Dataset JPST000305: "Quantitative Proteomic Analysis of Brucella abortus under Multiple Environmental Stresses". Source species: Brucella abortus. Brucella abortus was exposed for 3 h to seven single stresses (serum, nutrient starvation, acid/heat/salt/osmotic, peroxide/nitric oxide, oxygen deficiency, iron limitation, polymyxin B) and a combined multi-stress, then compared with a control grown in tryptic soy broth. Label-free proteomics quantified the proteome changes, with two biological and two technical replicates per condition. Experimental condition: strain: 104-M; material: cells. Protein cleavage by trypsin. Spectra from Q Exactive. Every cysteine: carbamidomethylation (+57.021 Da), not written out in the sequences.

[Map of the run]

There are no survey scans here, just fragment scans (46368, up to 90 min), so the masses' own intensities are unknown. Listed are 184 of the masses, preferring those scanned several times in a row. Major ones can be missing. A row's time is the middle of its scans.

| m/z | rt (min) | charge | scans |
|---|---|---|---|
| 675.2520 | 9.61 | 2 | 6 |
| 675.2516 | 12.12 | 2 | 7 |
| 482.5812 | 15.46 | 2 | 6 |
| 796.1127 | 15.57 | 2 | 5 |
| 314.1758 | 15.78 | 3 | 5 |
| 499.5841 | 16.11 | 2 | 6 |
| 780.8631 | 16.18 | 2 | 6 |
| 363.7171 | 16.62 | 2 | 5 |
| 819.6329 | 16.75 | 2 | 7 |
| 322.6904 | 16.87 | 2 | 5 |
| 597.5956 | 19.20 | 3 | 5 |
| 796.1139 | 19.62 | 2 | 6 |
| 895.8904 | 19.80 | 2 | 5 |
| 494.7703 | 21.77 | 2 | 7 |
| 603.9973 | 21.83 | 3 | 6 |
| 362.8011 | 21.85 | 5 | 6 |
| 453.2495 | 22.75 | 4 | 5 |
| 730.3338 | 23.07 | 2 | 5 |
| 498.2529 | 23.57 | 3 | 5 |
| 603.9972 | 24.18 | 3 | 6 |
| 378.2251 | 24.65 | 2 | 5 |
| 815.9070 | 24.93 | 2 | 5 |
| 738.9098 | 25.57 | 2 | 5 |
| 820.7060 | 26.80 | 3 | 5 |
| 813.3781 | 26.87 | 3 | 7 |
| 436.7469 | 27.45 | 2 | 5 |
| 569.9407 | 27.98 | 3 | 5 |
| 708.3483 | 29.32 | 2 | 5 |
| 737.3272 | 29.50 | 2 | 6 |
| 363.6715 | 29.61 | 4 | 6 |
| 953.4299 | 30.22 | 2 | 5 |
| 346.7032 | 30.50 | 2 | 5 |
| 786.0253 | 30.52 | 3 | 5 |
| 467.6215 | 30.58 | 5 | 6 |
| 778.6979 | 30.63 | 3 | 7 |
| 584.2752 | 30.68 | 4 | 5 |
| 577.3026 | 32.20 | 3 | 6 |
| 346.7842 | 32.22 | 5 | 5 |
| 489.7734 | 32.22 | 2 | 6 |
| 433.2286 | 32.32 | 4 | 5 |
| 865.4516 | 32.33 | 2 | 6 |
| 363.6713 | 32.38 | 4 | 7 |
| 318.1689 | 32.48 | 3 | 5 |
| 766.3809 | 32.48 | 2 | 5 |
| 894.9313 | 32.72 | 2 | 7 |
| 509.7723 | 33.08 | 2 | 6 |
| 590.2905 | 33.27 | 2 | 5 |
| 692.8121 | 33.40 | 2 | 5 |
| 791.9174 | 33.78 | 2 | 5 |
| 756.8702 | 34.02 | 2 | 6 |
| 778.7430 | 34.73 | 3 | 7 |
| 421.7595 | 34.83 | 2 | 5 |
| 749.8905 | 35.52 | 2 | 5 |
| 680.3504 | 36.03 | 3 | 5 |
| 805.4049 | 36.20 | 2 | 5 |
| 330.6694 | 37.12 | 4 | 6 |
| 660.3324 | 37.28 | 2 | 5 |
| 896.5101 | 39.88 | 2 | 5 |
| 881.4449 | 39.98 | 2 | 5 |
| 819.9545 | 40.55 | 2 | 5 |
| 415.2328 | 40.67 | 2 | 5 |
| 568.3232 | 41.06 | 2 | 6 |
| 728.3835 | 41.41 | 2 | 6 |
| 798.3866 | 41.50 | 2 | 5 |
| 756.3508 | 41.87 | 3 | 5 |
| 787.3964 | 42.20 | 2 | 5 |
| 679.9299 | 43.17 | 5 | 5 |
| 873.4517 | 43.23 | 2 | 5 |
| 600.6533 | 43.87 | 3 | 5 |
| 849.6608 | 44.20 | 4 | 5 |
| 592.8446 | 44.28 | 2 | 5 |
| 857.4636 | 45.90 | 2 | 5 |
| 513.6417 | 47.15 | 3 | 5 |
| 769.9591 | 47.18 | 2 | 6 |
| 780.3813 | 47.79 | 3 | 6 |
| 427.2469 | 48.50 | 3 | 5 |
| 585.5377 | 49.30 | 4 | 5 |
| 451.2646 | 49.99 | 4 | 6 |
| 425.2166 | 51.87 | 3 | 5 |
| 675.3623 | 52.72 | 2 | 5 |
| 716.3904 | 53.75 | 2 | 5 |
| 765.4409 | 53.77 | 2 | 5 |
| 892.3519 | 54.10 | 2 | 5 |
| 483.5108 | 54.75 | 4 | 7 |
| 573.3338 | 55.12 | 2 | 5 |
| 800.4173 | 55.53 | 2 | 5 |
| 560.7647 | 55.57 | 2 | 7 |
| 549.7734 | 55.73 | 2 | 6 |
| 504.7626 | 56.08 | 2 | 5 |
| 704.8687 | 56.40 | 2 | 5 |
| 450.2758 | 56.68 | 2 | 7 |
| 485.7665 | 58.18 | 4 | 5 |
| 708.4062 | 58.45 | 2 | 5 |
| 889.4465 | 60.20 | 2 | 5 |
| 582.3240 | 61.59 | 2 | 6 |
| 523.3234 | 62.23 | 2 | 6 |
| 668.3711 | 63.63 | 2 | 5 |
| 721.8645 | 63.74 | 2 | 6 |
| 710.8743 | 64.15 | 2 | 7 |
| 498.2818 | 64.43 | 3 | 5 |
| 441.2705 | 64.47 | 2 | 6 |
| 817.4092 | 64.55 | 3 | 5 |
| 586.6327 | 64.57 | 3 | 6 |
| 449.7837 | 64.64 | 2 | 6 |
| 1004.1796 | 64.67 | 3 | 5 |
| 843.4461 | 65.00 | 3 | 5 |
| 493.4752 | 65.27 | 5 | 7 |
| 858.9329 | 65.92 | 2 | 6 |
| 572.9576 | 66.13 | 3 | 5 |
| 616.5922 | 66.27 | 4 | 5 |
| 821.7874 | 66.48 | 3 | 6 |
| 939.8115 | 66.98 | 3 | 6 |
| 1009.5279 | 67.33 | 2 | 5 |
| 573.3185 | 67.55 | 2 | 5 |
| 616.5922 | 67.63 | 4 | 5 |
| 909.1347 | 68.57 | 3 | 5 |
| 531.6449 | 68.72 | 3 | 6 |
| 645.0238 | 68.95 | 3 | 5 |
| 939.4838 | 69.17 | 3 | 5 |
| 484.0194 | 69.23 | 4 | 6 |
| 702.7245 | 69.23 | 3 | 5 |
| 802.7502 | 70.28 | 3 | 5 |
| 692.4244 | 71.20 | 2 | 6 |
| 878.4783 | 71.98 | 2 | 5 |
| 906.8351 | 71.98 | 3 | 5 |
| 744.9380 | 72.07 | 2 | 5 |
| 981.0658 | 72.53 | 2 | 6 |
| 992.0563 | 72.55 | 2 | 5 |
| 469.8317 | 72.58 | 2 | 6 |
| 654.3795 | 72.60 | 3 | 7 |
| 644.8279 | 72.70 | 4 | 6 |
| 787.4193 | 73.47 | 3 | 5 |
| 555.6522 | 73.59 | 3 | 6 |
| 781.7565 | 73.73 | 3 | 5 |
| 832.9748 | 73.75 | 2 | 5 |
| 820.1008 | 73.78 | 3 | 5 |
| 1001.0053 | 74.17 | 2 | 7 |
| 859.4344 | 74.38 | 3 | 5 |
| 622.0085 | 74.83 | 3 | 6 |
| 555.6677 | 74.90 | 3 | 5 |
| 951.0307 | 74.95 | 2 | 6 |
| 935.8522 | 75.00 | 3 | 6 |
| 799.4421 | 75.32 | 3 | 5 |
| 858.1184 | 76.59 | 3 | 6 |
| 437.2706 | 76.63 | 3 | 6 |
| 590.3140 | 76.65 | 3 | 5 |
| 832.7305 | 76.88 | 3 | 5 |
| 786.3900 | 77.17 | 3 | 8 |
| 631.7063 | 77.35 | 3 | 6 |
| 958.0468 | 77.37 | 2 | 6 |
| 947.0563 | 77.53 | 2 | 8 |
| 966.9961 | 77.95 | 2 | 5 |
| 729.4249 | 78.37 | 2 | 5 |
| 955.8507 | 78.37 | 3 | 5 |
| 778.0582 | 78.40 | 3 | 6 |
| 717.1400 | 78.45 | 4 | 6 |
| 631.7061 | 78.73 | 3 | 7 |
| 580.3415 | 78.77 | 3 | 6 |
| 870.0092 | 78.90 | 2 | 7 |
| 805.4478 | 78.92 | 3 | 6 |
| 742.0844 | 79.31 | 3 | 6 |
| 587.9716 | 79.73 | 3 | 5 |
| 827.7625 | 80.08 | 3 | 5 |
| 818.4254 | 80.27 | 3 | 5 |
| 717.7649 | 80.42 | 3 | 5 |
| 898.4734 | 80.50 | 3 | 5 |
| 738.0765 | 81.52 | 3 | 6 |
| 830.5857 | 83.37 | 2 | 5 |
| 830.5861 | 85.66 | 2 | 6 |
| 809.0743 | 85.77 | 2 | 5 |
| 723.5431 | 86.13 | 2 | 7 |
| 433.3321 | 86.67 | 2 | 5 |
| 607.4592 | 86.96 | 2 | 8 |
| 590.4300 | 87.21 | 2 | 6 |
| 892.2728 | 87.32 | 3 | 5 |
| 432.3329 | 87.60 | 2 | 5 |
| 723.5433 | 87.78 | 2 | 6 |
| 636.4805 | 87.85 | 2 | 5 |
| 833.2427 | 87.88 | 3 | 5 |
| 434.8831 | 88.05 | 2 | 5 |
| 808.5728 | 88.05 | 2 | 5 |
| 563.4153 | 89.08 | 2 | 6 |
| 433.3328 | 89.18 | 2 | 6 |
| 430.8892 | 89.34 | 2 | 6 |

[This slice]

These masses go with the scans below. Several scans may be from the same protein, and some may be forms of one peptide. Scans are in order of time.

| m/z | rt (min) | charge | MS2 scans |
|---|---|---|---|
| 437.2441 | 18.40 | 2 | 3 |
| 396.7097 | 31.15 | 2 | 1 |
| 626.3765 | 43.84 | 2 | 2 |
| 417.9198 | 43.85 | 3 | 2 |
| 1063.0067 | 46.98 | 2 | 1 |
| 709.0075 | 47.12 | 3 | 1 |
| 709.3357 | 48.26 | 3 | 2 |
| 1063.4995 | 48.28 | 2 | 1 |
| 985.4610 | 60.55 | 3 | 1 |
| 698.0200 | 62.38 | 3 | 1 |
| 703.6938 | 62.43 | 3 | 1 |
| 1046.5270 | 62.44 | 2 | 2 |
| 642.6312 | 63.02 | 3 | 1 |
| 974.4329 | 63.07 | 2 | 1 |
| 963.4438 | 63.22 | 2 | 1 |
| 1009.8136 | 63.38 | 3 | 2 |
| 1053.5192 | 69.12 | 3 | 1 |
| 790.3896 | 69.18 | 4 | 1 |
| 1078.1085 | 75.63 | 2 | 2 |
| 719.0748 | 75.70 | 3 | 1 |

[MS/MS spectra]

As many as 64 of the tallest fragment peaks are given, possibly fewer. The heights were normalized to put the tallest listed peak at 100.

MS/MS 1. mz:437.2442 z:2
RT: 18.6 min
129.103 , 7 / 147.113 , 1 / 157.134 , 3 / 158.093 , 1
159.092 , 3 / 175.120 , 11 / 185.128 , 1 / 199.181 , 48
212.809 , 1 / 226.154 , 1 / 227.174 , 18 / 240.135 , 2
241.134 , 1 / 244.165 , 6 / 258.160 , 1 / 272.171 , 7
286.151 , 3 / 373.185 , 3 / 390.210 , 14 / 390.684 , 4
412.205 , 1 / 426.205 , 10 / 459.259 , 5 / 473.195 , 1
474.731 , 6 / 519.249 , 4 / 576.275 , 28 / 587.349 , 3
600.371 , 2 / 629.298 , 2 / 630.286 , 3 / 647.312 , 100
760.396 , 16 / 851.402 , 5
Top hit: LLAGESGAR
Estimated confidence: 99%
Peak annotations: 157.134 [int(LA-CO)]; 158.093 [y1-NH3]; 175.120 [y1]; 185.128 [int(LA)]; 199.181 [a2]; 227.174 [b2]; 286.151 [y3-NH3]; 373.185 [y4-NH3]; 390.210 [y4]; 519.249 [y5]; 576.275 [y6]; 629.298 [y7-H2O]; 630.286 [y7-NH3]; 647.312 [y7]; 760.396 [y8]

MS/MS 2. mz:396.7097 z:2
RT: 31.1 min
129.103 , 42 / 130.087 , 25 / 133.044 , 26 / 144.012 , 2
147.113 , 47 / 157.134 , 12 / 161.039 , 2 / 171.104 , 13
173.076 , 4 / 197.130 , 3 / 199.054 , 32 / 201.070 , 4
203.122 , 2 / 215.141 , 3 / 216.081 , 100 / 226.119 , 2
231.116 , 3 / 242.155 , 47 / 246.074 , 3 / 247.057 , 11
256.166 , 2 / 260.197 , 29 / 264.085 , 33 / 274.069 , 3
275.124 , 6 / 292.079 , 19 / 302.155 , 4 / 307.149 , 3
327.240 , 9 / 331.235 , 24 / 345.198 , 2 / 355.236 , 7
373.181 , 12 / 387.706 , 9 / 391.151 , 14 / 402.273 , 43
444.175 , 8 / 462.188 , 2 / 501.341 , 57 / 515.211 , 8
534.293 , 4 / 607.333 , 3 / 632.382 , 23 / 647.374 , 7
Top hit: CMVAALK
Estimated confidence: 99%
Peak annotations: 129.103 [y1-H2O]; 130.087 [y1-NH3]; 133.044 [a1]; 147.113 [y1]; 203.122 [int(MV-CO)]; 231.116 [int(MV)]; 256.166 [int(AAL)]; 260.197 [y2]; 264.085 [a2]; 274.069 [b2-H2O]; 292.079 [b2]; 302.155 [int(MVA)]; 331.235 [y3]; 355.236 [int(VAAL)]; 387.706 [p-H2O++]; 391.151 [b3]; 402.273 [y4]; 444.175 [b4-H2O]; 462.188 [b4]; 501.341 [y5]; 515.211 [b5-H2O]; 632.382 [y6]

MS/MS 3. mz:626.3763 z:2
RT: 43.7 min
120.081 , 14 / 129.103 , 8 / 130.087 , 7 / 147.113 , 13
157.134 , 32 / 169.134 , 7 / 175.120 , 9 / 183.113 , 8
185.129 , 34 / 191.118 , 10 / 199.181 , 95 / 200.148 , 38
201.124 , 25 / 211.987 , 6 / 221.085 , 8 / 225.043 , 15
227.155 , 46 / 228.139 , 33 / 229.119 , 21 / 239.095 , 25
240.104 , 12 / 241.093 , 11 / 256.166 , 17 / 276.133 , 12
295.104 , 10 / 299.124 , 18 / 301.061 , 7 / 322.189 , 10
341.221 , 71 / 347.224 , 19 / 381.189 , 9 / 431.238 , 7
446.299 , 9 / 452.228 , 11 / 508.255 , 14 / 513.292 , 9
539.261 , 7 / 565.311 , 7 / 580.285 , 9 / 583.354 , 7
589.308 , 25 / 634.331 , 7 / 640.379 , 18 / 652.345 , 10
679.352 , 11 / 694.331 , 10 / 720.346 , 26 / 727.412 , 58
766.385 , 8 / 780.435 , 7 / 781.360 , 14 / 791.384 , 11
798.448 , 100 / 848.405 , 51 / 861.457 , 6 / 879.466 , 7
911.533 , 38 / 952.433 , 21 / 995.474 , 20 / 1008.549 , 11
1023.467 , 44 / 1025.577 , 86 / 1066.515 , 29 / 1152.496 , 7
Top hit: LINLASGHVSIK
Estimated confidence: 99%
Peak annotations: 129.103 [y1-H2O]; 130.087 [y1-NH3]; 147.113 [y1]; 183.113 [int(SI-H2O)]; 199.181 [a2]; 201.124 [int(SI)]; 341.221 [b3]; 381.189 [int(SGHV)]; 446.299 [y4]; 513.292 [y10++]; 583.354 [y5]; 640.379 [y6]; 727.412 [y7]; 780.435 [y8-H2O]; 798.448 [y8]; 911.533 [y9]; 1008.549 [y10-NH3]; 1025.577 [y10]
Probably mixed in: AIAFGAMGTAGQR (2+, m/z 625.82): 175.120 [y1]; 185.129 [b2]; 256.166 [b3]; 431.238 [y4]; 589.308 [y6]; 720.346 [y7]; 791.384 [y8]; 848.405 [y9]; 995.474 [y10]; 1066.515 [y11]

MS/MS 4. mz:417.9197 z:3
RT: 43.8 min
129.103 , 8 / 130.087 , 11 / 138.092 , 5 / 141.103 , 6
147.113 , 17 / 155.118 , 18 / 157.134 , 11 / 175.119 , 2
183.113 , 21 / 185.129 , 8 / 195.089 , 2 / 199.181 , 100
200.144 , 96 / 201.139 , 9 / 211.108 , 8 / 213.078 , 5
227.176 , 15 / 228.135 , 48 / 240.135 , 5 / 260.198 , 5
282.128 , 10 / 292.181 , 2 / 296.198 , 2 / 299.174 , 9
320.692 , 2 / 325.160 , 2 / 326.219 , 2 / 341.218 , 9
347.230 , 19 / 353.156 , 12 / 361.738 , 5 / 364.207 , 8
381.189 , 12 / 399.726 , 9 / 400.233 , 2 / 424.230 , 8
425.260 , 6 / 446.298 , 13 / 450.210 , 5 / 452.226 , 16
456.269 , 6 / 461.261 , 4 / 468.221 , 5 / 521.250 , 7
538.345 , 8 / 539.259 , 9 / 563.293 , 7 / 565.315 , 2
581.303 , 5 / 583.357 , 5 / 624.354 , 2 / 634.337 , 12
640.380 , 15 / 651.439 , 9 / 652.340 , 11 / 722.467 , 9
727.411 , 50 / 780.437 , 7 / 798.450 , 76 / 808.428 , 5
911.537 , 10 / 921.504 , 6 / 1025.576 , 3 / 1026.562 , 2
The same neutral mass as scan 3, in a different charge state and at about the same time. The peaks in common include scan 3's y1, y4, y5, y6, y7, y8, y9 and y10.
Top hit: LINLASGHVSIK
Estimated confidence: 99%
Peak annotations: 129.103 [y1-H2O]; 130.087 [y1-NH3]; 147.113 [y1]; 157.134 [int(LA-CO)]; 185.129 [int(LA)]; 195.089 [int(GH)]; 199.181 [a2]; 227.176 [b2]; 228.135 [int(IN)]; 260.198 [y2]; 292.181 [y5++]; 299.174 [int(NLA)]; 320.692 [y6++]; 341.218 [b3]; 347.230 [y3]; 353.156 [int(ASGH)]; 364.207 [y7++]; 381.189 [int(SGHV)]; 399.726 [y8++]; 446.298 [y4]; 456.269 [y9++]; 583.357 [y5]; 640.380 [y6]; 727.411 [y7]; 780.437 [y8-H2O]; 798.450 [y8]; 911.537 [y9]; 1025.576 [y10]

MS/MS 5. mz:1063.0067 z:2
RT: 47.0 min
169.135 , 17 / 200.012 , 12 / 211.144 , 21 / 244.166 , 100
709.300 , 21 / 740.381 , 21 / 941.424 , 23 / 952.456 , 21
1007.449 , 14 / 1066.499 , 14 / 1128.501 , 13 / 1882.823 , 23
Top hit: IPVGDGTNGTFNPDLHMDPK
Estimated confidence: 90%
Peak annotations: 211.144 [b2]; 244.166 [y2]; 709.300 [int(PDLHMD)]; 740.381 [y6]; 941.424 [b18++]; 952.456 [y8]; 1066.499 [y9]

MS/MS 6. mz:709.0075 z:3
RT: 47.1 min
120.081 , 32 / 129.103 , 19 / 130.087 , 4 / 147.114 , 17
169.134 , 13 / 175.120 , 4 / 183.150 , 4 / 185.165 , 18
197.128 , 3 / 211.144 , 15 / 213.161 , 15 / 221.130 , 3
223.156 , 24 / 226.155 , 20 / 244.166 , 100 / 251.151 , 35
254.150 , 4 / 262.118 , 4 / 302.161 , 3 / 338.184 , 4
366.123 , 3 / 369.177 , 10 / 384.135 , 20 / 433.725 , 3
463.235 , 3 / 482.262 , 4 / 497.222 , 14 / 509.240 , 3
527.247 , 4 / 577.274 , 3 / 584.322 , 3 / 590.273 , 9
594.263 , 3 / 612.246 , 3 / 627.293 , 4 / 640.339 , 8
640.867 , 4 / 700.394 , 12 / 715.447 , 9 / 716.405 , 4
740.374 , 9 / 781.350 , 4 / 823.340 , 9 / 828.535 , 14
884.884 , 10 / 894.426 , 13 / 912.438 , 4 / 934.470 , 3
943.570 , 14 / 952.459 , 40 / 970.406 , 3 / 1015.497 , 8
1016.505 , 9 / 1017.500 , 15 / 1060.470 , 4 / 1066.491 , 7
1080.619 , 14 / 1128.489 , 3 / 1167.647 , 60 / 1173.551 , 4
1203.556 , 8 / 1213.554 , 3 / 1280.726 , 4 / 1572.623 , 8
Same neutral mass as scan 5, in a different charge state and at about the same time. Recurring here: that scan's b2, y2, y6, y8 and y9.
Top hit: IPVGDGTNGTFNPDLHMDPK
Estimated confidence: 99%
Peak annotations: 120.081 [F immonium]; 129.103 [y1-H2O]; 130.087 [y1-NH3]; 147.114 [y1]; 183.150 [a2]; 211.144 [b2]; 226.155 [y2-H2O]; 244.166 [y2]; 254.150 [int(PVG)]; 369.177 [int(PVGD)]; 384.135 [int(HMD)]; 482.262 [b5]; 497.222 [int(DLHM)]; 527.247 [int(PVGDGT)]; 627.293 [y5]; 640.339 [b7]; 740.374 [y6]; 894.426 [b10-H2O]; 912.438 [b10]; 952.459 [y8]; 1066.491 [y9]; 1173.551 [b12]; 1213.554 [y10]

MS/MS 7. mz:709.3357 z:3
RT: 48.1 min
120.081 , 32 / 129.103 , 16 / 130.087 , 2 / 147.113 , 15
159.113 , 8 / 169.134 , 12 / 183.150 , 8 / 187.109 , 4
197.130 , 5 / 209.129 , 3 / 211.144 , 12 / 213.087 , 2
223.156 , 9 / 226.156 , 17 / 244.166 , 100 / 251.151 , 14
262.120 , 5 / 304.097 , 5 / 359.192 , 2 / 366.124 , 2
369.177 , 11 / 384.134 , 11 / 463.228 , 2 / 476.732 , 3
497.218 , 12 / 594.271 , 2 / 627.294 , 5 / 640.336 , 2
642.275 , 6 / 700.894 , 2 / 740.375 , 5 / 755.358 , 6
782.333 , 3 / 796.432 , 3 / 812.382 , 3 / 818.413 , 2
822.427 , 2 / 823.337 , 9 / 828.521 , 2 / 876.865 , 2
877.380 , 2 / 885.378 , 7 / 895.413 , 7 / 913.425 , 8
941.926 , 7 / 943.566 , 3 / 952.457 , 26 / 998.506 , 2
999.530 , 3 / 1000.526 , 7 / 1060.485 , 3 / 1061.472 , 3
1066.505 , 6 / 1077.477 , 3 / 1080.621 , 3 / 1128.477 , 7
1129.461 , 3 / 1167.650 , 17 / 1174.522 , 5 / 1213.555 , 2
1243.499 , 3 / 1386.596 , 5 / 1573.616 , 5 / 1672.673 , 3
Against scan 6, the neutral mass is about 0.98 Da heavier. Recurring here: that scan's b7, y1, y2, y5, y6, y8, y9 and y10. Shifted by that mass: scan 6's b10 to 913.425.
Top hit: IPVGDGTN(deam)GTFNPDLHMDPK
Estimated confidence: 95%
Peak annotations: 120.081 [F immonium]; 129.103 [y1-H2O]; 130.087 [y1-NH3]; 147.113 [y1]; 169.134 [int(PV-CO)]; 183.150 [a2]; 197.130 [int(PV)]; 211.144 [b2]; 213.087 [int(PD)]; 223.156 [int(LH-CO)]; 226.156 [y2-H2O]; 244.166 [y2]; 251.151 [int(LH)]; 262.120 [int(FN)]; 359.192 [y3]; 369.177 [int(PVGD)]; 384.134 [int(HMD)]; 463.228 [int(PDLH)]; 476.732 [y8++]; 497.218 [int(DLHM)]; 594.271 [int(PDLHM)]; 627.294 [y5]; 640.336 [b7]; 740.375 [y6]; 755.358 [b8]; 812.382 [b9]; 895.413 [b10-H2O]; 913.425 [b10]; 941.926 [b18++]; 952.457 [y8]; 1060.485 [b11]; 1066.505 [y9]; 1213.555 [y10]

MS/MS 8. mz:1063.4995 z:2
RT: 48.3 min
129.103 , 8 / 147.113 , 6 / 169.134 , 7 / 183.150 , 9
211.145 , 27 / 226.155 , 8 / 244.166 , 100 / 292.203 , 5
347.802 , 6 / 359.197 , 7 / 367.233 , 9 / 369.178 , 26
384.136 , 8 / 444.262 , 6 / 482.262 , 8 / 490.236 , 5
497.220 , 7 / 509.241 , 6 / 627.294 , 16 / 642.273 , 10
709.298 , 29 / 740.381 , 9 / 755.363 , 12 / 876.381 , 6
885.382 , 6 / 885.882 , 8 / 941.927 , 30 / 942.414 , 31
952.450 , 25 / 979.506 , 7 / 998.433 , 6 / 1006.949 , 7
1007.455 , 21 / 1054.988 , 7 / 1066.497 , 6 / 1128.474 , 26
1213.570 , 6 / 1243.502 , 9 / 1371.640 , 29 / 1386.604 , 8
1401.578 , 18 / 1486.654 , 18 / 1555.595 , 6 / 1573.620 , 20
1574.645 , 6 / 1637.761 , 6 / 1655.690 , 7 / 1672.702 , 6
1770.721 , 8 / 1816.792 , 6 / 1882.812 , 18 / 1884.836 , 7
Same neutral mass as scan 7, at another charge and at about the same time. The peaks in common include that scan's y1, y2, y3, y5, y6, y8, y9 and y10.
Top hit: IPVGDGTN(deam)GTFNPDLHMDPK
Estimated confidence: 99%
Peak annotations: 129.103 [y1-H2O]; 147.113 [y1]; 183.150 [a2]; 211.145 [b2]; 226.155 [y2-H2O]; 244.166 [y2]; 292.203 [b3-H2O]; 359.197 [y3]; 367.233 [b4]; 369.178 [int(PVGD)]; 384.136 [int(HMD)]; 482.262 [b5]; 490.236 [y4]; 497.220 [int(DLHM)]; 627.294 [y5]; 709.298 [int(PDLHMD)]; 740.381 [y6]; 755.363 [b8]; 941.927 [b18++]; 952.450 [y8]; 998.433 [y19-NH3++]; 1006.949 [y19++]; 1054.988 [p-NH3++]; 1066.497 [y9]; 1213.570 [y10]; 1371.640 [y12]; 1386.604 [b14]; 1486.654 [y13]; 1816.792 [y17]; 1882.812 [b18]

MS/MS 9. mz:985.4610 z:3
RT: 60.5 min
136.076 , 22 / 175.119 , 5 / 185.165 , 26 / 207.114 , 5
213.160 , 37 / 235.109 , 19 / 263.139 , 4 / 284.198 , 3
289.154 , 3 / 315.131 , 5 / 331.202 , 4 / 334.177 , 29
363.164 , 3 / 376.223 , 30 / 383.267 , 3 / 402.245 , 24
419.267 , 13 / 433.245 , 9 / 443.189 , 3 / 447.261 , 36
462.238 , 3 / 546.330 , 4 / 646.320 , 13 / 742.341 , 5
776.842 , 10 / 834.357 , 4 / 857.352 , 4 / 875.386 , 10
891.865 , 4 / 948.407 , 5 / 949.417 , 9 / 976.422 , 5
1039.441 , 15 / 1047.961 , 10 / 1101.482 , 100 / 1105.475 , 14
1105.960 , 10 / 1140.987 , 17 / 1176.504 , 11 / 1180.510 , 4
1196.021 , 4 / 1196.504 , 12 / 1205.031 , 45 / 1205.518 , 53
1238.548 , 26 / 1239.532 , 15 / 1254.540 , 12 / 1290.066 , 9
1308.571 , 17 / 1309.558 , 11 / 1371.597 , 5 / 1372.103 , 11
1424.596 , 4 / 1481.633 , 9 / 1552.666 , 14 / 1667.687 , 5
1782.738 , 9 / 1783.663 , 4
Top hit: IVYAVGAADQALDDAGWHPENDEDQVR
Estimated confidence: 99%
Peak annotations: 136.076 [Y immonium]; 175.119 [y1]; 185.165 [a2]; 207.114 [int(YA-CO)]; 213.160 [b2]; 235.109 [int(YA)]; 263.139 [int(VY)]; 315.131 [int(ADQ)]; 334.177 [int(VYA)]; 376.223 [b3]; 402.245 [y3]; 419.267 [a4]; 433.245 [int(VYAV)]; 447.261 [b4]; 546.330 [b5]; 646.320 [y5]; 776.842 [y13++]; 834.357 [y14++]; 875.386 [y7]; 891.865 [y15++]; 948.407 [y16++]; 1039.441 [y18-NH3++]; 1047.961 [y18++]; 1101.482 [y9]; 1105.475 [y19++]; 1140.987 [y20++]; 1176.504 [y21++]; 1196.021 [y22-H2O++]; 1196.504 [y22-NH3++]; 1205.031 [y22++]; 1238.548 [y10]; 1254.540 [y23++]; 1290.066 [y24++]; 1371.597 [y25++]; 1372.103 [y25++ iso1]; 1424.596 [y11]; 1481.633 [y12]; 1552.666 [y13]; 1667.687 [y14]; 1782.738 [y15]

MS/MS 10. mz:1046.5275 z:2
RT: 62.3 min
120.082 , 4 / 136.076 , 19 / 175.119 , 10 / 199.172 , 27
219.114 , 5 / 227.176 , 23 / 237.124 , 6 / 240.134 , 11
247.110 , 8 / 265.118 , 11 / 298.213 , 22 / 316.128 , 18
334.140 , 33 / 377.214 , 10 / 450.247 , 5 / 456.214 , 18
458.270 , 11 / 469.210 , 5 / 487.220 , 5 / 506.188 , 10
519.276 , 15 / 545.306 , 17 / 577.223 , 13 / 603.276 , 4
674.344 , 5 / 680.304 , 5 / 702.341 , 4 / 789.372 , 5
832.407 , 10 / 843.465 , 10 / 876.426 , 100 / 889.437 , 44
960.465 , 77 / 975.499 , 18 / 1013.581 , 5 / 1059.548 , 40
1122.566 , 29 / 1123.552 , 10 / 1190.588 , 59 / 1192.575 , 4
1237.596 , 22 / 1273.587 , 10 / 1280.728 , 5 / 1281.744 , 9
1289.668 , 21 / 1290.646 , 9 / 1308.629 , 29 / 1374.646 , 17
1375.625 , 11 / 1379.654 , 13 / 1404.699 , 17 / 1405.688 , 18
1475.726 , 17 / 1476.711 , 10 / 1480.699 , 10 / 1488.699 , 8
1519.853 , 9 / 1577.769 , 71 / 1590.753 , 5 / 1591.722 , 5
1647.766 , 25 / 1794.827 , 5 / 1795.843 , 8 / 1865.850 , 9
Top hit: LIAFGDADVMVAGGTESPVSR
Estimated confidence: 99%
Peak annotations: 120.082 [F immonium]; 175.119 [y1]; 227.176 [b2]; 298.213 [b3]; 458.270 [y4]; 545.306 [y5]; 674.344 [y6]; 832.407 [y8]; 889.437 [y9]; 960.465 [y10]; 1059.548 [y11]; 1190.588 [y12]; 1289.668 [y13]; 1404.699 [y14]; 1475.726 [y15]; 1590.753 [y16]; 1647.766 [y17]; 1794.827 [y18]; 1795.843 [y18 iso1]; 1865.850 [y19]
Probably mixed in: YTSYPTAADFVPVGMDTTR (2+, m/z 1046.49): 265.118 [b2]; 377.214 [y3]; 680.304 [y6]; 876.426 [y8]; 975.499 [y9]; 1122.566 [y10]; 1237.596 [y11]; 1308.629 [y12]; 1577.769 [y15]

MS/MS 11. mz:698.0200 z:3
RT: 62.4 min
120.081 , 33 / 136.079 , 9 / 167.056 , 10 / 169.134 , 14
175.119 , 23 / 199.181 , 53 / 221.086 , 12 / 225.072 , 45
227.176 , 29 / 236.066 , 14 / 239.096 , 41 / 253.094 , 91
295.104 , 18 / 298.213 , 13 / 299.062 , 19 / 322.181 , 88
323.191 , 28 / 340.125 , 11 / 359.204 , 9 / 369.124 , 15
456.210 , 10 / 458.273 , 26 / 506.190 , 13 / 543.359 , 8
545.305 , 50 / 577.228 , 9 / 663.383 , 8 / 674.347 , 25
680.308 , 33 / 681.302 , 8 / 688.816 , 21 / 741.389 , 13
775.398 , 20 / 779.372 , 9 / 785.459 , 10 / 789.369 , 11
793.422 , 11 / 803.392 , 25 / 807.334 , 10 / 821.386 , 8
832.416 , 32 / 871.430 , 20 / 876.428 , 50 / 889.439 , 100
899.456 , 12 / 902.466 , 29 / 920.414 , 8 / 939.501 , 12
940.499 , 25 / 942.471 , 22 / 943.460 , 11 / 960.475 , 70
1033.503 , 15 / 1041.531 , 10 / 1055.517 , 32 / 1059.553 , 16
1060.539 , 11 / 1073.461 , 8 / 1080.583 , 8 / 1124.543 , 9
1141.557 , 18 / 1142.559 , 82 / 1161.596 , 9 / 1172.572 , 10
Same neutral mass as scan 10, at another charge and at about the same time. Shared peaks include scan 10's y1, y4, y5, y6, y8, y9, y10 and y11.
Top hit: LIAFGDADVMVAGGTESPVSR
Estimated confidence: 99%
Peak annotations: 120.081 [F immonium]; 175.119 [y1]; 199.181 [a2]; 227.176 [b2]; 298.213 [b3]; 458.273 [y4]; 545.305 [y5]; 674.347 [y6]; 775.398 [y7]; 803.392 [b8]; 832.416 [y8]; 871.430 [y9-H2O]; 889.439 [y9]; 902.466 [b9]; 942.471 [y10-H2O]; 960.475 [y10]; 1033.503 [b10]; 1041.531 [y11-H2O]; 1059.553 [y11]; 1172.572 [y12-H2O]

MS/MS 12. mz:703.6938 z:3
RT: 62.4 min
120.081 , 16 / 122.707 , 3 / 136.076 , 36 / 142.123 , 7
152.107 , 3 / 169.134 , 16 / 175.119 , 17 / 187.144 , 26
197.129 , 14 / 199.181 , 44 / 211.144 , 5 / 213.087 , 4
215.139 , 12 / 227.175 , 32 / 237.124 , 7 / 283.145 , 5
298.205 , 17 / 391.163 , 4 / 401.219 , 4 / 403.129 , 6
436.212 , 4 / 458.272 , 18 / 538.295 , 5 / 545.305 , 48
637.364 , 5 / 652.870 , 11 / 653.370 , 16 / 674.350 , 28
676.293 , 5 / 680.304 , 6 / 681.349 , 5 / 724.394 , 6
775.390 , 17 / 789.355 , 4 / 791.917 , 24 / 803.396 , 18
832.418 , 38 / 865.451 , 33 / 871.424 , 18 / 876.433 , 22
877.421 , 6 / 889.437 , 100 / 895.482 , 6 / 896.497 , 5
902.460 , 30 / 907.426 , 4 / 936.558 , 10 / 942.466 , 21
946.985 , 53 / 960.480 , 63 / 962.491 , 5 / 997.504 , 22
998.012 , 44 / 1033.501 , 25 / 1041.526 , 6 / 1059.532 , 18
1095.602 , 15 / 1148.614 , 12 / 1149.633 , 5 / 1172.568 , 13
Top hit: LIAFGDADVM(ox)VAGGTESPVSR picked at isotope +1
Estimated confidence: 90%
Peak annotations: 120.081 [F immonium]; 169.134 [int(PV-CO)]; 175.119 [y1]; 197.129 [int(PV)]; 199.181 [a2]; 227.175 [b2]; 391.163 [int(AFGD)]; 458.272 [y4]; 545.305 [y5]; 674.350 [y6]; 775.390 [y7]; 803.396 [b8]; 832.418 [y8]; 871.424 [y9-H2O]; 889.437 [y9]; 902.460 [b9]; 942.466 [y10-H2O]; 960.480 [y10]; 1041.526 [y11-H2O]

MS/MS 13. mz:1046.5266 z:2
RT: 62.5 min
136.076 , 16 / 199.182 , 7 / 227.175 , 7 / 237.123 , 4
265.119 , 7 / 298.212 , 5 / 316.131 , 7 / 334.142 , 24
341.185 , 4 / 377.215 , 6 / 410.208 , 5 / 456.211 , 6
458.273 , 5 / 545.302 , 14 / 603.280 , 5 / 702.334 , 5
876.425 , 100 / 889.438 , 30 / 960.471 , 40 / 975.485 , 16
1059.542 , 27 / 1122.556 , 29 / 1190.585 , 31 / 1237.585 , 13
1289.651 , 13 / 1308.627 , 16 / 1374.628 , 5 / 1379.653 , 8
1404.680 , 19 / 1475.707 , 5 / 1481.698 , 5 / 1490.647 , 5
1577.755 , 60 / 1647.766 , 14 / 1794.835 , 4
Same neutral mass as scan 11, in a different charge state and at about the same time. Recurring here: that scan's b2, b3, y4, y5, y9, y10 and y11.
Top hit: LIAFGDADVMVAGGTESPVSR
Estimated confidence: 99%
Peak annotations: 199.182 [a2]; 227.175 [b2]; 298.212 [b3]; 458.273 [y4]; 545.302 [y5]; 889.438 [y9]; 960.471 [y10]; 1059.542 [y11]; 1190.585 [y12]; 1289.651 [y13]; 1404.680 [y14]; 1475.707 [y15]; 1647.766 [y17]; 1794.835 [y18]
Probably mixed in: YTSYPTAADFVPVGMDTTR (2+, m/z 1046.49): 265.119 [b2]; 377.215 [y3]; 876.425 [y8]; 1122.556 [y10]; 1237.585 [y11]; 1308.627 [y12]; 1379.653 [y13]; 1577.755 [y15]

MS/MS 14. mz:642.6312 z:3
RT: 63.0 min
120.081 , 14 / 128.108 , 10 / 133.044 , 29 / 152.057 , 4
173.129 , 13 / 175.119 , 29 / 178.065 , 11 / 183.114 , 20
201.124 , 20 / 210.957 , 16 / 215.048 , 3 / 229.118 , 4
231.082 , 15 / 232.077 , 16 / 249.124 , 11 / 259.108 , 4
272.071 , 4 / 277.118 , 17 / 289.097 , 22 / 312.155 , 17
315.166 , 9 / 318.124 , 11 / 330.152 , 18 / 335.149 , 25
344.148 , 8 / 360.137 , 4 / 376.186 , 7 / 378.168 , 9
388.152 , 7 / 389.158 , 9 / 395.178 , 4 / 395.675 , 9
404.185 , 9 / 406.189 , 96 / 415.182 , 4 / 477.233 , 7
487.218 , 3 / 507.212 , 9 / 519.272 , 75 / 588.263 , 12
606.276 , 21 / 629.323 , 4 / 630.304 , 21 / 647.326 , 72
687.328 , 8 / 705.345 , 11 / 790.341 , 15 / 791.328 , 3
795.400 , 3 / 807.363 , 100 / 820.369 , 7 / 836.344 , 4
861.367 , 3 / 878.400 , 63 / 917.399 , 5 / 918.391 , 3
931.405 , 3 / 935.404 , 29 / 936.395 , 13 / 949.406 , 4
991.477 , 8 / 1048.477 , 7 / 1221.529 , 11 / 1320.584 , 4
Top hit: VTEFEVDDLACQIACR
Estimated confidence: 99%
Peak annotations: 120.081 [F immonium]; 133.044 [C(cam) immonium]; 173.129 [a2]; 175.119 [y1]; 183.114 [b2-H2O]; 201.124 [b2]; 229.118 [int(EV)]; 232.077 [int(AC)]; 249.124 [int(EF-CO)]; 259.108 [int(EF-H2O)]; 277.118 [int(EF)]; 289.097 [int(CQ)]; 312.155 [b3-H2O]; 318.124 [y2-NH3]; 335.149 [y2]; 344.148 [int(EVD)]; 376.186 [int(FEV)]; 378.168 [int(TEF)]; 389.158 [y3-NH3]; 395.675 [y6-NH3++]; 404.185 [y6++]; 406.189 [y3]; 415.182 [int(DDLA)]; 477.233 [b4]; 507.212 [int(TEFE)]; 519.272 [y4]; 588.263 [b5-H2O]; 606.276 [b5]; 630.304 [y5-NH3]; 647.326 [y5]; 687.328 [b6-H2O]; 705.345 [b6]; 790.341 [y6-NH3]; 807.363 [y6]; 820.369 [b7]; 861.367 [y7-NH3]; 878.400 [y7]; 917.399 [b8-H2O]; 935.404 [b8]; 991.477 [y8]; 1048.477 [b9]; 1221.529 [y10]; 1320.584 [y11]

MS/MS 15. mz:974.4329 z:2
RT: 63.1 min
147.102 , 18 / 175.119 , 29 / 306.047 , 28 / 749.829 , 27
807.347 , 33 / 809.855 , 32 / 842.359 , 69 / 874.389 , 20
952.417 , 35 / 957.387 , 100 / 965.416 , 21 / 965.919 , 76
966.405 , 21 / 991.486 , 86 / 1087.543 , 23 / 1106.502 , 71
Top hit: unidentified

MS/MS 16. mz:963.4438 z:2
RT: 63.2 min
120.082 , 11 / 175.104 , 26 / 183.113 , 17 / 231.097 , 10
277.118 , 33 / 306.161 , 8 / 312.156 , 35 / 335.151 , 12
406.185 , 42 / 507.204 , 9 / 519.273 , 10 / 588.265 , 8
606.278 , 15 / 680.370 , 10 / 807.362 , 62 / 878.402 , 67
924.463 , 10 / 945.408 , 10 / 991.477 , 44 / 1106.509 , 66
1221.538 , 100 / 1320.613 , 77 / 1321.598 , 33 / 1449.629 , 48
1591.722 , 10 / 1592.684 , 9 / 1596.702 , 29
The same neutral mass as scan 14, in a different charge state and at about the same time. The peaks in common include scan 14's y2, y3, y4, y6, y7, y8, y10 and y11.
Top hit: VTEFEVDDLACQIACR
Estimated confidence: 99%
Peak annotations: 120.082 [F immonium]; 183.113 [b2-H2O]; 231.097 [int(TE)]; 277.118 [int(EF)]; 312.156 [b3-H2O]; 335.151 [y2]; 406.185 [y3]; 519.273 [y4]; 588.265 [b5-H2O]; 606.278 [b5]; 807.362 [y6]; 878.402 [y7]; 991.477 [y8]; 1106.509 [y9]; 1221.538 [y10]; 1320.613 [y11]; 1449.629 [y12]; 1591.722 [b14]; 1596.702 [y13]

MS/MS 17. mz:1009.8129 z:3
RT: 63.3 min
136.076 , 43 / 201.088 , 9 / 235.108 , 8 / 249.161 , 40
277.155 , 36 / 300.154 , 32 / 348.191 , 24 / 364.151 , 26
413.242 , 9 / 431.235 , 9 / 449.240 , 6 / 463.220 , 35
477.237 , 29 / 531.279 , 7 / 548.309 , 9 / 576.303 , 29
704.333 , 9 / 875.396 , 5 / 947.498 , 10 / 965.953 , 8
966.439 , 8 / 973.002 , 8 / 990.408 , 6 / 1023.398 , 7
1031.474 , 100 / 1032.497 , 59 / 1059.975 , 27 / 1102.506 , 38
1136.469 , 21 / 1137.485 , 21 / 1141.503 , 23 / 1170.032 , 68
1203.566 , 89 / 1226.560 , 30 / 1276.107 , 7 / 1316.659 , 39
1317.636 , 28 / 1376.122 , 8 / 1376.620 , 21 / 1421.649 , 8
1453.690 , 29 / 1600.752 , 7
Top hit: IYAEVIGYGMSGDAFHITAPTESGEGAQR
Estimated confidence: 99%
Peak annotations: 136.076 [Y immonium]; 201.088 [int(AE)]; 235.108 [int(YA)]; 249.161 [a2]; 277.155 [b2]; 300.154 [y6-H2O++]; 348.191 [b3]; 364.151 [int(YAE)]; 413.242 [int(AEVI)]; 431.235 [y4]; 449.240 [a4]; 463.220 [int(YAEV)]; 477.237 [b4]; 548.309 [a5]; 576.303 [b5]; 704.333 [y7]; 965.953 [y19++]; 1031.474 [y10]; 1059.975 [y21++]; 1102.506 [y11]; 1141.503 [y22++]; 1170.032 [y23++]; 1203.566 [y12]; 1226.560 [y24++]; 1276.107 [y25++]; 1316.659 [y13]; 1376.122 [y27++]; 1376.620 [y27++ iso1]; 1453.690 [y14]; 1600.752 [y15]

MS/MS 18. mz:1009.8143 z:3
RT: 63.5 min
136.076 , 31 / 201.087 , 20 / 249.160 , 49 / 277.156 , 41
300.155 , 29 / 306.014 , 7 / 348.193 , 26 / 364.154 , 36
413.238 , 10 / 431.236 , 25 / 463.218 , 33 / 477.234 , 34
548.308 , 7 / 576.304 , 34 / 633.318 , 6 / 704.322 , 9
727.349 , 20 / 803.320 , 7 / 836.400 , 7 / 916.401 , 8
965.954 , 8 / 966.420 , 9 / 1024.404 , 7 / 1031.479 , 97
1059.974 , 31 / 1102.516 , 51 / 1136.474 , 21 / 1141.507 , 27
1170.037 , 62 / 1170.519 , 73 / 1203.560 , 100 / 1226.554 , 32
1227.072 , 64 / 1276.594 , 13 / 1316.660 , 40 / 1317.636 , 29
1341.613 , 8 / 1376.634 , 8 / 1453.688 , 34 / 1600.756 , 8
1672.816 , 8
Same precursor as scan 17 and at about the same time. Shared peaks include scan 17's y13, y14, y15, y19++, y21++, y22++, y23++ and y24++.
Top hit: IYAEVIGYGMSGDAFHITAPTESGEGAQR
Estimated confidence: 99%
Peak annotations: 136.076 [Y immonium]; 201.087 [int(AE)]; 249.160 [a2]; 277.156 [b2]; 300.155 [int(AEV)]; 348.193 [b3]; 413.238 [int(AEVI)]; 431.236 [y4]; 463.218 [int(YAEV)]; 477.234 [b4]; 548.308 [a5]; 576.304 [b5]; 704.322 [y7]; 727.349 [y14++]; 836.400 [y16++]; 916.401 [y9-H2O]; 965.954 [y19++]; 1031.479 [y10]; 1059.974 [y21++]; 1102.516 [y11]; 1141.507 [y22++]; 1170.037 [y23++]; 1203.560 [y12]; 1226.554 [y24++]; 1316.660 [y13]; 1453.688 [y14]; 1600.756 [y15]

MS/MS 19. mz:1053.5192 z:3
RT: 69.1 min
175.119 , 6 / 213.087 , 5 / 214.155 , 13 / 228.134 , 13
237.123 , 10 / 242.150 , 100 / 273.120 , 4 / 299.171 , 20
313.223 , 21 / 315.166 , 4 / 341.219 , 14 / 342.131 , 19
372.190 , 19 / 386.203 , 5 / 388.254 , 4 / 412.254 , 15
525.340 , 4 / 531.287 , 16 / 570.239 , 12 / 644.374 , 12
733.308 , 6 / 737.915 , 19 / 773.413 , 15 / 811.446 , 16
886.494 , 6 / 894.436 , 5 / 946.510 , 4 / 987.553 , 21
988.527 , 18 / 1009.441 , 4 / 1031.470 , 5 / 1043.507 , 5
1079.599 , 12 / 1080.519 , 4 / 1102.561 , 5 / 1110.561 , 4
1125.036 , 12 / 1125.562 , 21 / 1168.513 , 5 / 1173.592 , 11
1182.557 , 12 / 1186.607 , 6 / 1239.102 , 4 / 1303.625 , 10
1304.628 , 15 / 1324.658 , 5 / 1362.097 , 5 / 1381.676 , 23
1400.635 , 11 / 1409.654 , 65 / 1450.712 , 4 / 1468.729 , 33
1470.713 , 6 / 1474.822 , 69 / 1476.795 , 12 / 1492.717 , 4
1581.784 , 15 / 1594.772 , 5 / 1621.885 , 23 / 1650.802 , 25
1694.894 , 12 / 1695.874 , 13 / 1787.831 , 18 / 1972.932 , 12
Top hit: AGIVPDEIDYINAHGTSTMADTIELGAVER
Estimated confidence: 99%
Peak annotations: 175.119 [y1]; 213.087 [int(PD)]; 214.155 [a3]; 228.134 [int(IN)]; 242.150 [b3]; 299.171 [int(INA)]; 313.223 [a4]; 341.219 [b4]; 342.131 [int(PDE)]; 386.203 [y3-NH3]; 531.287 [y5]; 570.239 [int(PDEID)]; 644.374 [y6]; 773.413 [y7]; 886.494 [y8]; 894.436 [y17++]; 987.553 [y9]; 1043.507 [y20++]; 1102.561 [y10]; 1125.036 [y21++]; 1173.592 [y11]; 1182.557 [y22++]; 1186.607 [b11]; 1239.102 [y23++]; 1303.625 [y24++]; 1304.628 [y12]; 1400.635 [y26-H2O++]; 1409.654 [y26++]; 1450.712 [y27-NH3++]; 1492.717 [y14]; 1650.802 [y16]; 1787.831 [y17]; 1972.932 [y19]

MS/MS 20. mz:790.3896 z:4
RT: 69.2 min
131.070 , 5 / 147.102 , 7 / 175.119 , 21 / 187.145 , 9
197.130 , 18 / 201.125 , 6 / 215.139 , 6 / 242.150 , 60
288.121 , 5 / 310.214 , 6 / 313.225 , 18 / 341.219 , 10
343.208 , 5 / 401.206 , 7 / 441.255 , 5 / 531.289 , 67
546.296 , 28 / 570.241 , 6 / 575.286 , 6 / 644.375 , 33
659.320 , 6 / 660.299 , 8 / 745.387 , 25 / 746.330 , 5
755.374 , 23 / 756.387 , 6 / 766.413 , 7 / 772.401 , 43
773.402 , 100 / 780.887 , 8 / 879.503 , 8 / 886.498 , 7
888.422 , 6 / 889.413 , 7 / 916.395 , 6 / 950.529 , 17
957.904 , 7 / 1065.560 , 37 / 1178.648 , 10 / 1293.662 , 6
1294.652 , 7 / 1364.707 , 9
Same neutral mass as scan 19, at another charge and at about the same time. Recurring here: that scan's b3, b4, y1, y5, y6 and y8.
Top hit: AGIVPDEIDYINAHGTSTMADTIELGAVER
Estimated confidence: 60%
Peak annotations: 175.119 [y1]; 187.145 [int(TI-CO)]; 197.130 [int(VP)]; 215.139 [int(TI)]; 242.150 [b3]; 288.121 [int(ADT)]; 310.214 [int(IVP)]; 313.225 [a4]; 341.219 [b4]; 401.206 [int(ADTI)]; 531.289 [y5]; 570.241 [int(PDEID)]; 644.375 [y6]; 756.387 [y7-NH3]; 886.498 [y8]

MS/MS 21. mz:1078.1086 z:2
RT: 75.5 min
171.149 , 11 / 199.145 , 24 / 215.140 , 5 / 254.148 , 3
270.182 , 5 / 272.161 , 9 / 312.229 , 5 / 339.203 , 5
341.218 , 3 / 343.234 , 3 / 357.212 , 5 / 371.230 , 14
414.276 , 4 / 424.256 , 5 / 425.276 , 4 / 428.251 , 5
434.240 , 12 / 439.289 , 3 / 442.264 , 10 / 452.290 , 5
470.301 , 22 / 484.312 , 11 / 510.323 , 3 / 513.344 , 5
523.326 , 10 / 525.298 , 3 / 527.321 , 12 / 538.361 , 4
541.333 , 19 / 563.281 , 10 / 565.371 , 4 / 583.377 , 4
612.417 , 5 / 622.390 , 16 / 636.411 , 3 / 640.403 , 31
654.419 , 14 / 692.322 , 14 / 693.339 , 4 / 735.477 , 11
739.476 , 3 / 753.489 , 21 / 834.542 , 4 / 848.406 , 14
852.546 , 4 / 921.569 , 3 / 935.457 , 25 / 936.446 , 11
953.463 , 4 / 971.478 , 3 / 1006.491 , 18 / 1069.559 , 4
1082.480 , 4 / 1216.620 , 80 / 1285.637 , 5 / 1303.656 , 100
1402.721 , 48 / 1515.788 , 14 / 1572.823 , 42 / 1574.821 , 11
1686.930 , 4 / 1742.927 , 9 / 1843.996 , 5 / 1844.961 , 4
Top hit: VVITGLGLVSPLASGVEETWK
Estimated confidence: 99%
Peak annotations: 171.149 [a2]; 199.145 [b2]; 215.140 [int(IT)]; 254.148 [int(ITG-H2O)]; 270.182 [int(GLV)]; 272.161 [int(ITG)]; 312.229 [b3]; 341.218 [int(GLGL)]; 357.212 [int(GLVS)]; 371.230 [int(VITG)]; 434.240 [y3]; 452.290 [b5-H2O]; 470.301 [b5]; 563.281 [y4]; 565.371 [b6-H2O]; 583.377 [b6]; 622.390 [b7-H2O]; 640.403 [b7]; 692.322 [y5]; 693.339 [y13-NH3++]; 735.477 [b8-H2O]; 753.489 [b8]; 834.542 [b9-H2O]; 848.406 [y7]; 852.546 [b9]; 921.569 [b10-H2O]; 935.457 [y8]; 1006.491 [y9]; 1216.620 [y11]; 1285.637 [y12-H2O]; 1303.656 [y12]; 1402.721 [y13]; 1515.788 [y14]; 1572.823 [y15]; 1742.927 [y17]; 1843.996 [y18]

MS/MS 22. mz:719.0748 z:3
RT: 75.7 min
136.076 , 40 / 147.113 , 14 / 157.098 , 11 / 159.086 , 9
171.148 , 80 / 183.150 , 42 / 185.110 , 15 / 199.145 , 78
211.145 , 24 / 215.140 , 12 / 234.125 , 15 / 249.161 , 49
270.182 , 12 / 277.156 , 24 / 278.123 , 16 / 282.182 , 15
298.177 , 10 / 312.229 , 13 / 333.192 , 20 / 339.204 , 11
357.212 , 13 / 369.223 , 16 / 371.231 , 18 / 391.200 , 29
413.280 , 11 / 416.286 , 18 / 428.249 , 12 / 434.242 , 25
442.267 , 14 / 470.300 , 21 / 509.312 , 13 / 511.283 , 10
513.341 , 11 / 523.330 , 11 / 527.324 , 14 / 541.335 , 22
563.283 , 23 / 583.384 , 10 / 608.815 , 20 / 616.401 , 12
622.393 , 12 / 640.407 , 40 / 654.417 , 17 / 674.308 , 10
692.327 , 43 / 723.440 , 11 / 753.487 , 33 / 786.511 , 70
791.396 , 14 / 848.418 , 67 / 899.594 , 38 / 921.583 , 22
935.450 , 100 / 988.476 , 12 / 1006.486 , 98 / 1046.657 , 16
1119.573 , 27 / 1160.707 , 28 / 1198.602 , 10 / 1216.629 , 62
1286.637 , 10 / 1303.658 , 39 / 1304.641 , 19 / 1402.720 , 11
The same neutral mass as scan 21, in a different charge state and at about the same time. Shared peaks include scan 21's y4, y5, y7, y8, y9, y11, y12 and y13.
Top hit: VVITGLGLVSPLASGVEETWK
Estimated confidence: 99%
Peak annotations: 147.113 [y1]; 157.098 [int(GV)]; 171.148 [a2]; 183.150 [int(PL-CO)]; 199.145 [b2]; 211.145 [int(PL)]; 215.140 [int(IT)]; 270.182 [int(GLV)]; 282.182 [int(PLA)]; 298.177 [int(SPL)]; 312.229 [b3]; 333.192 [y2]; 357.212 [int(GLVS)]; 371.231 [int(VITG)]; 413.280 [b4]; 434.242 [y3]; 470.300 [b5]; 563.283 [y4]; 583.384 [b6]; 608.815 [y11++]; 622.393 [b7-H2O]; 640.407 [b7]; 692.327 [y5]; 753.487 [b8]; 791.396 [y6]; 848.418 [y7]; 921.583 [b10-H2O]; 935.450 [y8]; 988.476 [y9-H2O]; 1006.486 [y9]; 1119.573 [y10]; 1216.629 [y11]; 1286.637 [y12-NH3]; 1303.658 [y12]; 1402.720 [y13]

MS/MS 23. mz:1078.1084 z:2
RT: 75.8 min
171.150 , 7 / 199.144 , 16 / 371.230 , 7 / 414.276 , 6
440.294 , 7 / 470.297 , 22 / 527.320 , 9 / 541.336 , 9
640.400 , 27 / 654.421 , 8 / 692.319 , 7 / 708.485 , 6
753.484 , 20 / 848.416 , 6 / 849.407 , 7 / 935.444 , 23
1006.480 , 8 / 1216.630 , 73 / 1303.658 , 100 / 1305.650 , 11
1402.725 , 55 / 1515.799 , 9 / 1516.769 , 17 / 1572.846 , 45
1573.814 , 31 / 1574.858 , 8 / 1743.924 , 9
The same neutral mass as scan 22, in a different charge state and at about the same time. The peaks in common include scan 22's b8, y5, y7, y8, y9, y11, y12 and y13.
Top hit: VVITGLGLVSPLASGVEETWK
Estimated confidence: 99%
Peak annotations: 171.150 [a2]; 199.144 [b2]; 371.230 [int(VITG)]; 470.297 [b5]; 640.400 [b7]; 692.319 [y5]; 753.484 [b8]; 848.416 [y7]; 935.444 [y8]; 1006.480 [y9]; 1216.630 [y11]; 1303.658 [y12]; 1402.725 [y13]; 1515.799 [y14]; 1572.846 [y15]

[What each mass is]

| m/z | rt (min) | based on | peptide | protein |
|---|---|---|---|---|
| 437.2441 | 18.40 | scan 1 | LLAGESGAR | fabF |
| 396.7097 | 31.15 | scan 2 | CMVAALK | fabF |
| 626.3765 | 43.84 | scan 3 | LINLASGHVSIK | fabF |
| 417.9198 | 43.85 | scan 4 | LINLASGHVSIK | fabF |
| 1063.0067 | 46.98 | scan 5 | IPVGDGTNGTFNPDLHMDPK | fabF |
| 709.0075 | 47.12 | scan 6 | IPVGDGTNGTFNPDLHMDPK | fabF |
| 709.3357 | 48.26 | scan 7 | IPVGDGTN(deam)GTFNPDLHMDPK | fabF |
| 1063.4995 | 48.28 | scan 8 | IPVGDGTN(deam)GTFNPDLHMDPK | fabF |
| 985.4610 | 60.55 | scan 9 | IVYAVGAADQALDDAGWHPENDEDQVR | fabF |
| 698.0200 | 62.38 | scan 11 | LIAFGDADVMVAGGTESPVSR | fabF |
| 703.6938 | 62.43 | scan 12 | LIAFGDADVM(ox)VAGGTESPVSR picked at isotope +1 | fabF |
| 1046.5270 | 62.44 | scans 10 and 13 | LIAFGDADVMVAGGTESPVSR | fabF |
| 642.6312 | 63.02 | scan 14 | VTEFEVDDLACQIACR | fabF |
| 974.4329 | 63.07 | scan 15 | no label | - |
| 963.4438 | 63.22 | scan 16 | VTEFEVDDLACQIACR | fabF |
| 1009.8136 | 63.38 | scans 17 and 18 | IYAEVIGYGMSGDAFHITAPTESGEGAQR | fabF |
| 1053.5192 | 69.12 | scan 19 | AGIVPDEIDYINAHGTSTMADTIELGAVER | fabF |
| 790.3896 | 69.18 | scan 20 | AGIVPDEIDYINAHGTSTMADTIELGAVER (uncertain) | fabF, if the peptide is right |
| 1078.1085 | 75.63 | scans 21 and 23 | VVITGLGLVSPLASGVEETWK | fabF |
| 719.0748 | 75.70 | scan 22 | VVITGLGLVSPLASGVEETWK | fabF |

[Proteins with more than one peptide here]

- Scans 1, 2, 3, 4, 5, 6, 7, 8, 9, 10, 11, 12, 13, 14, 16, 17, 18, 19, 21, 22 and 23: 10 peptides of 3-oxoacyl-[acyl-carrier-protein] synthase 2 (fabF, Q57EQ6). These scans cover residues 4-24, 26-34, 36-71, 80-106, 145-156, 183-203, 261-296 and 298-327 of its 420 residues. Scan 20 may belong here too.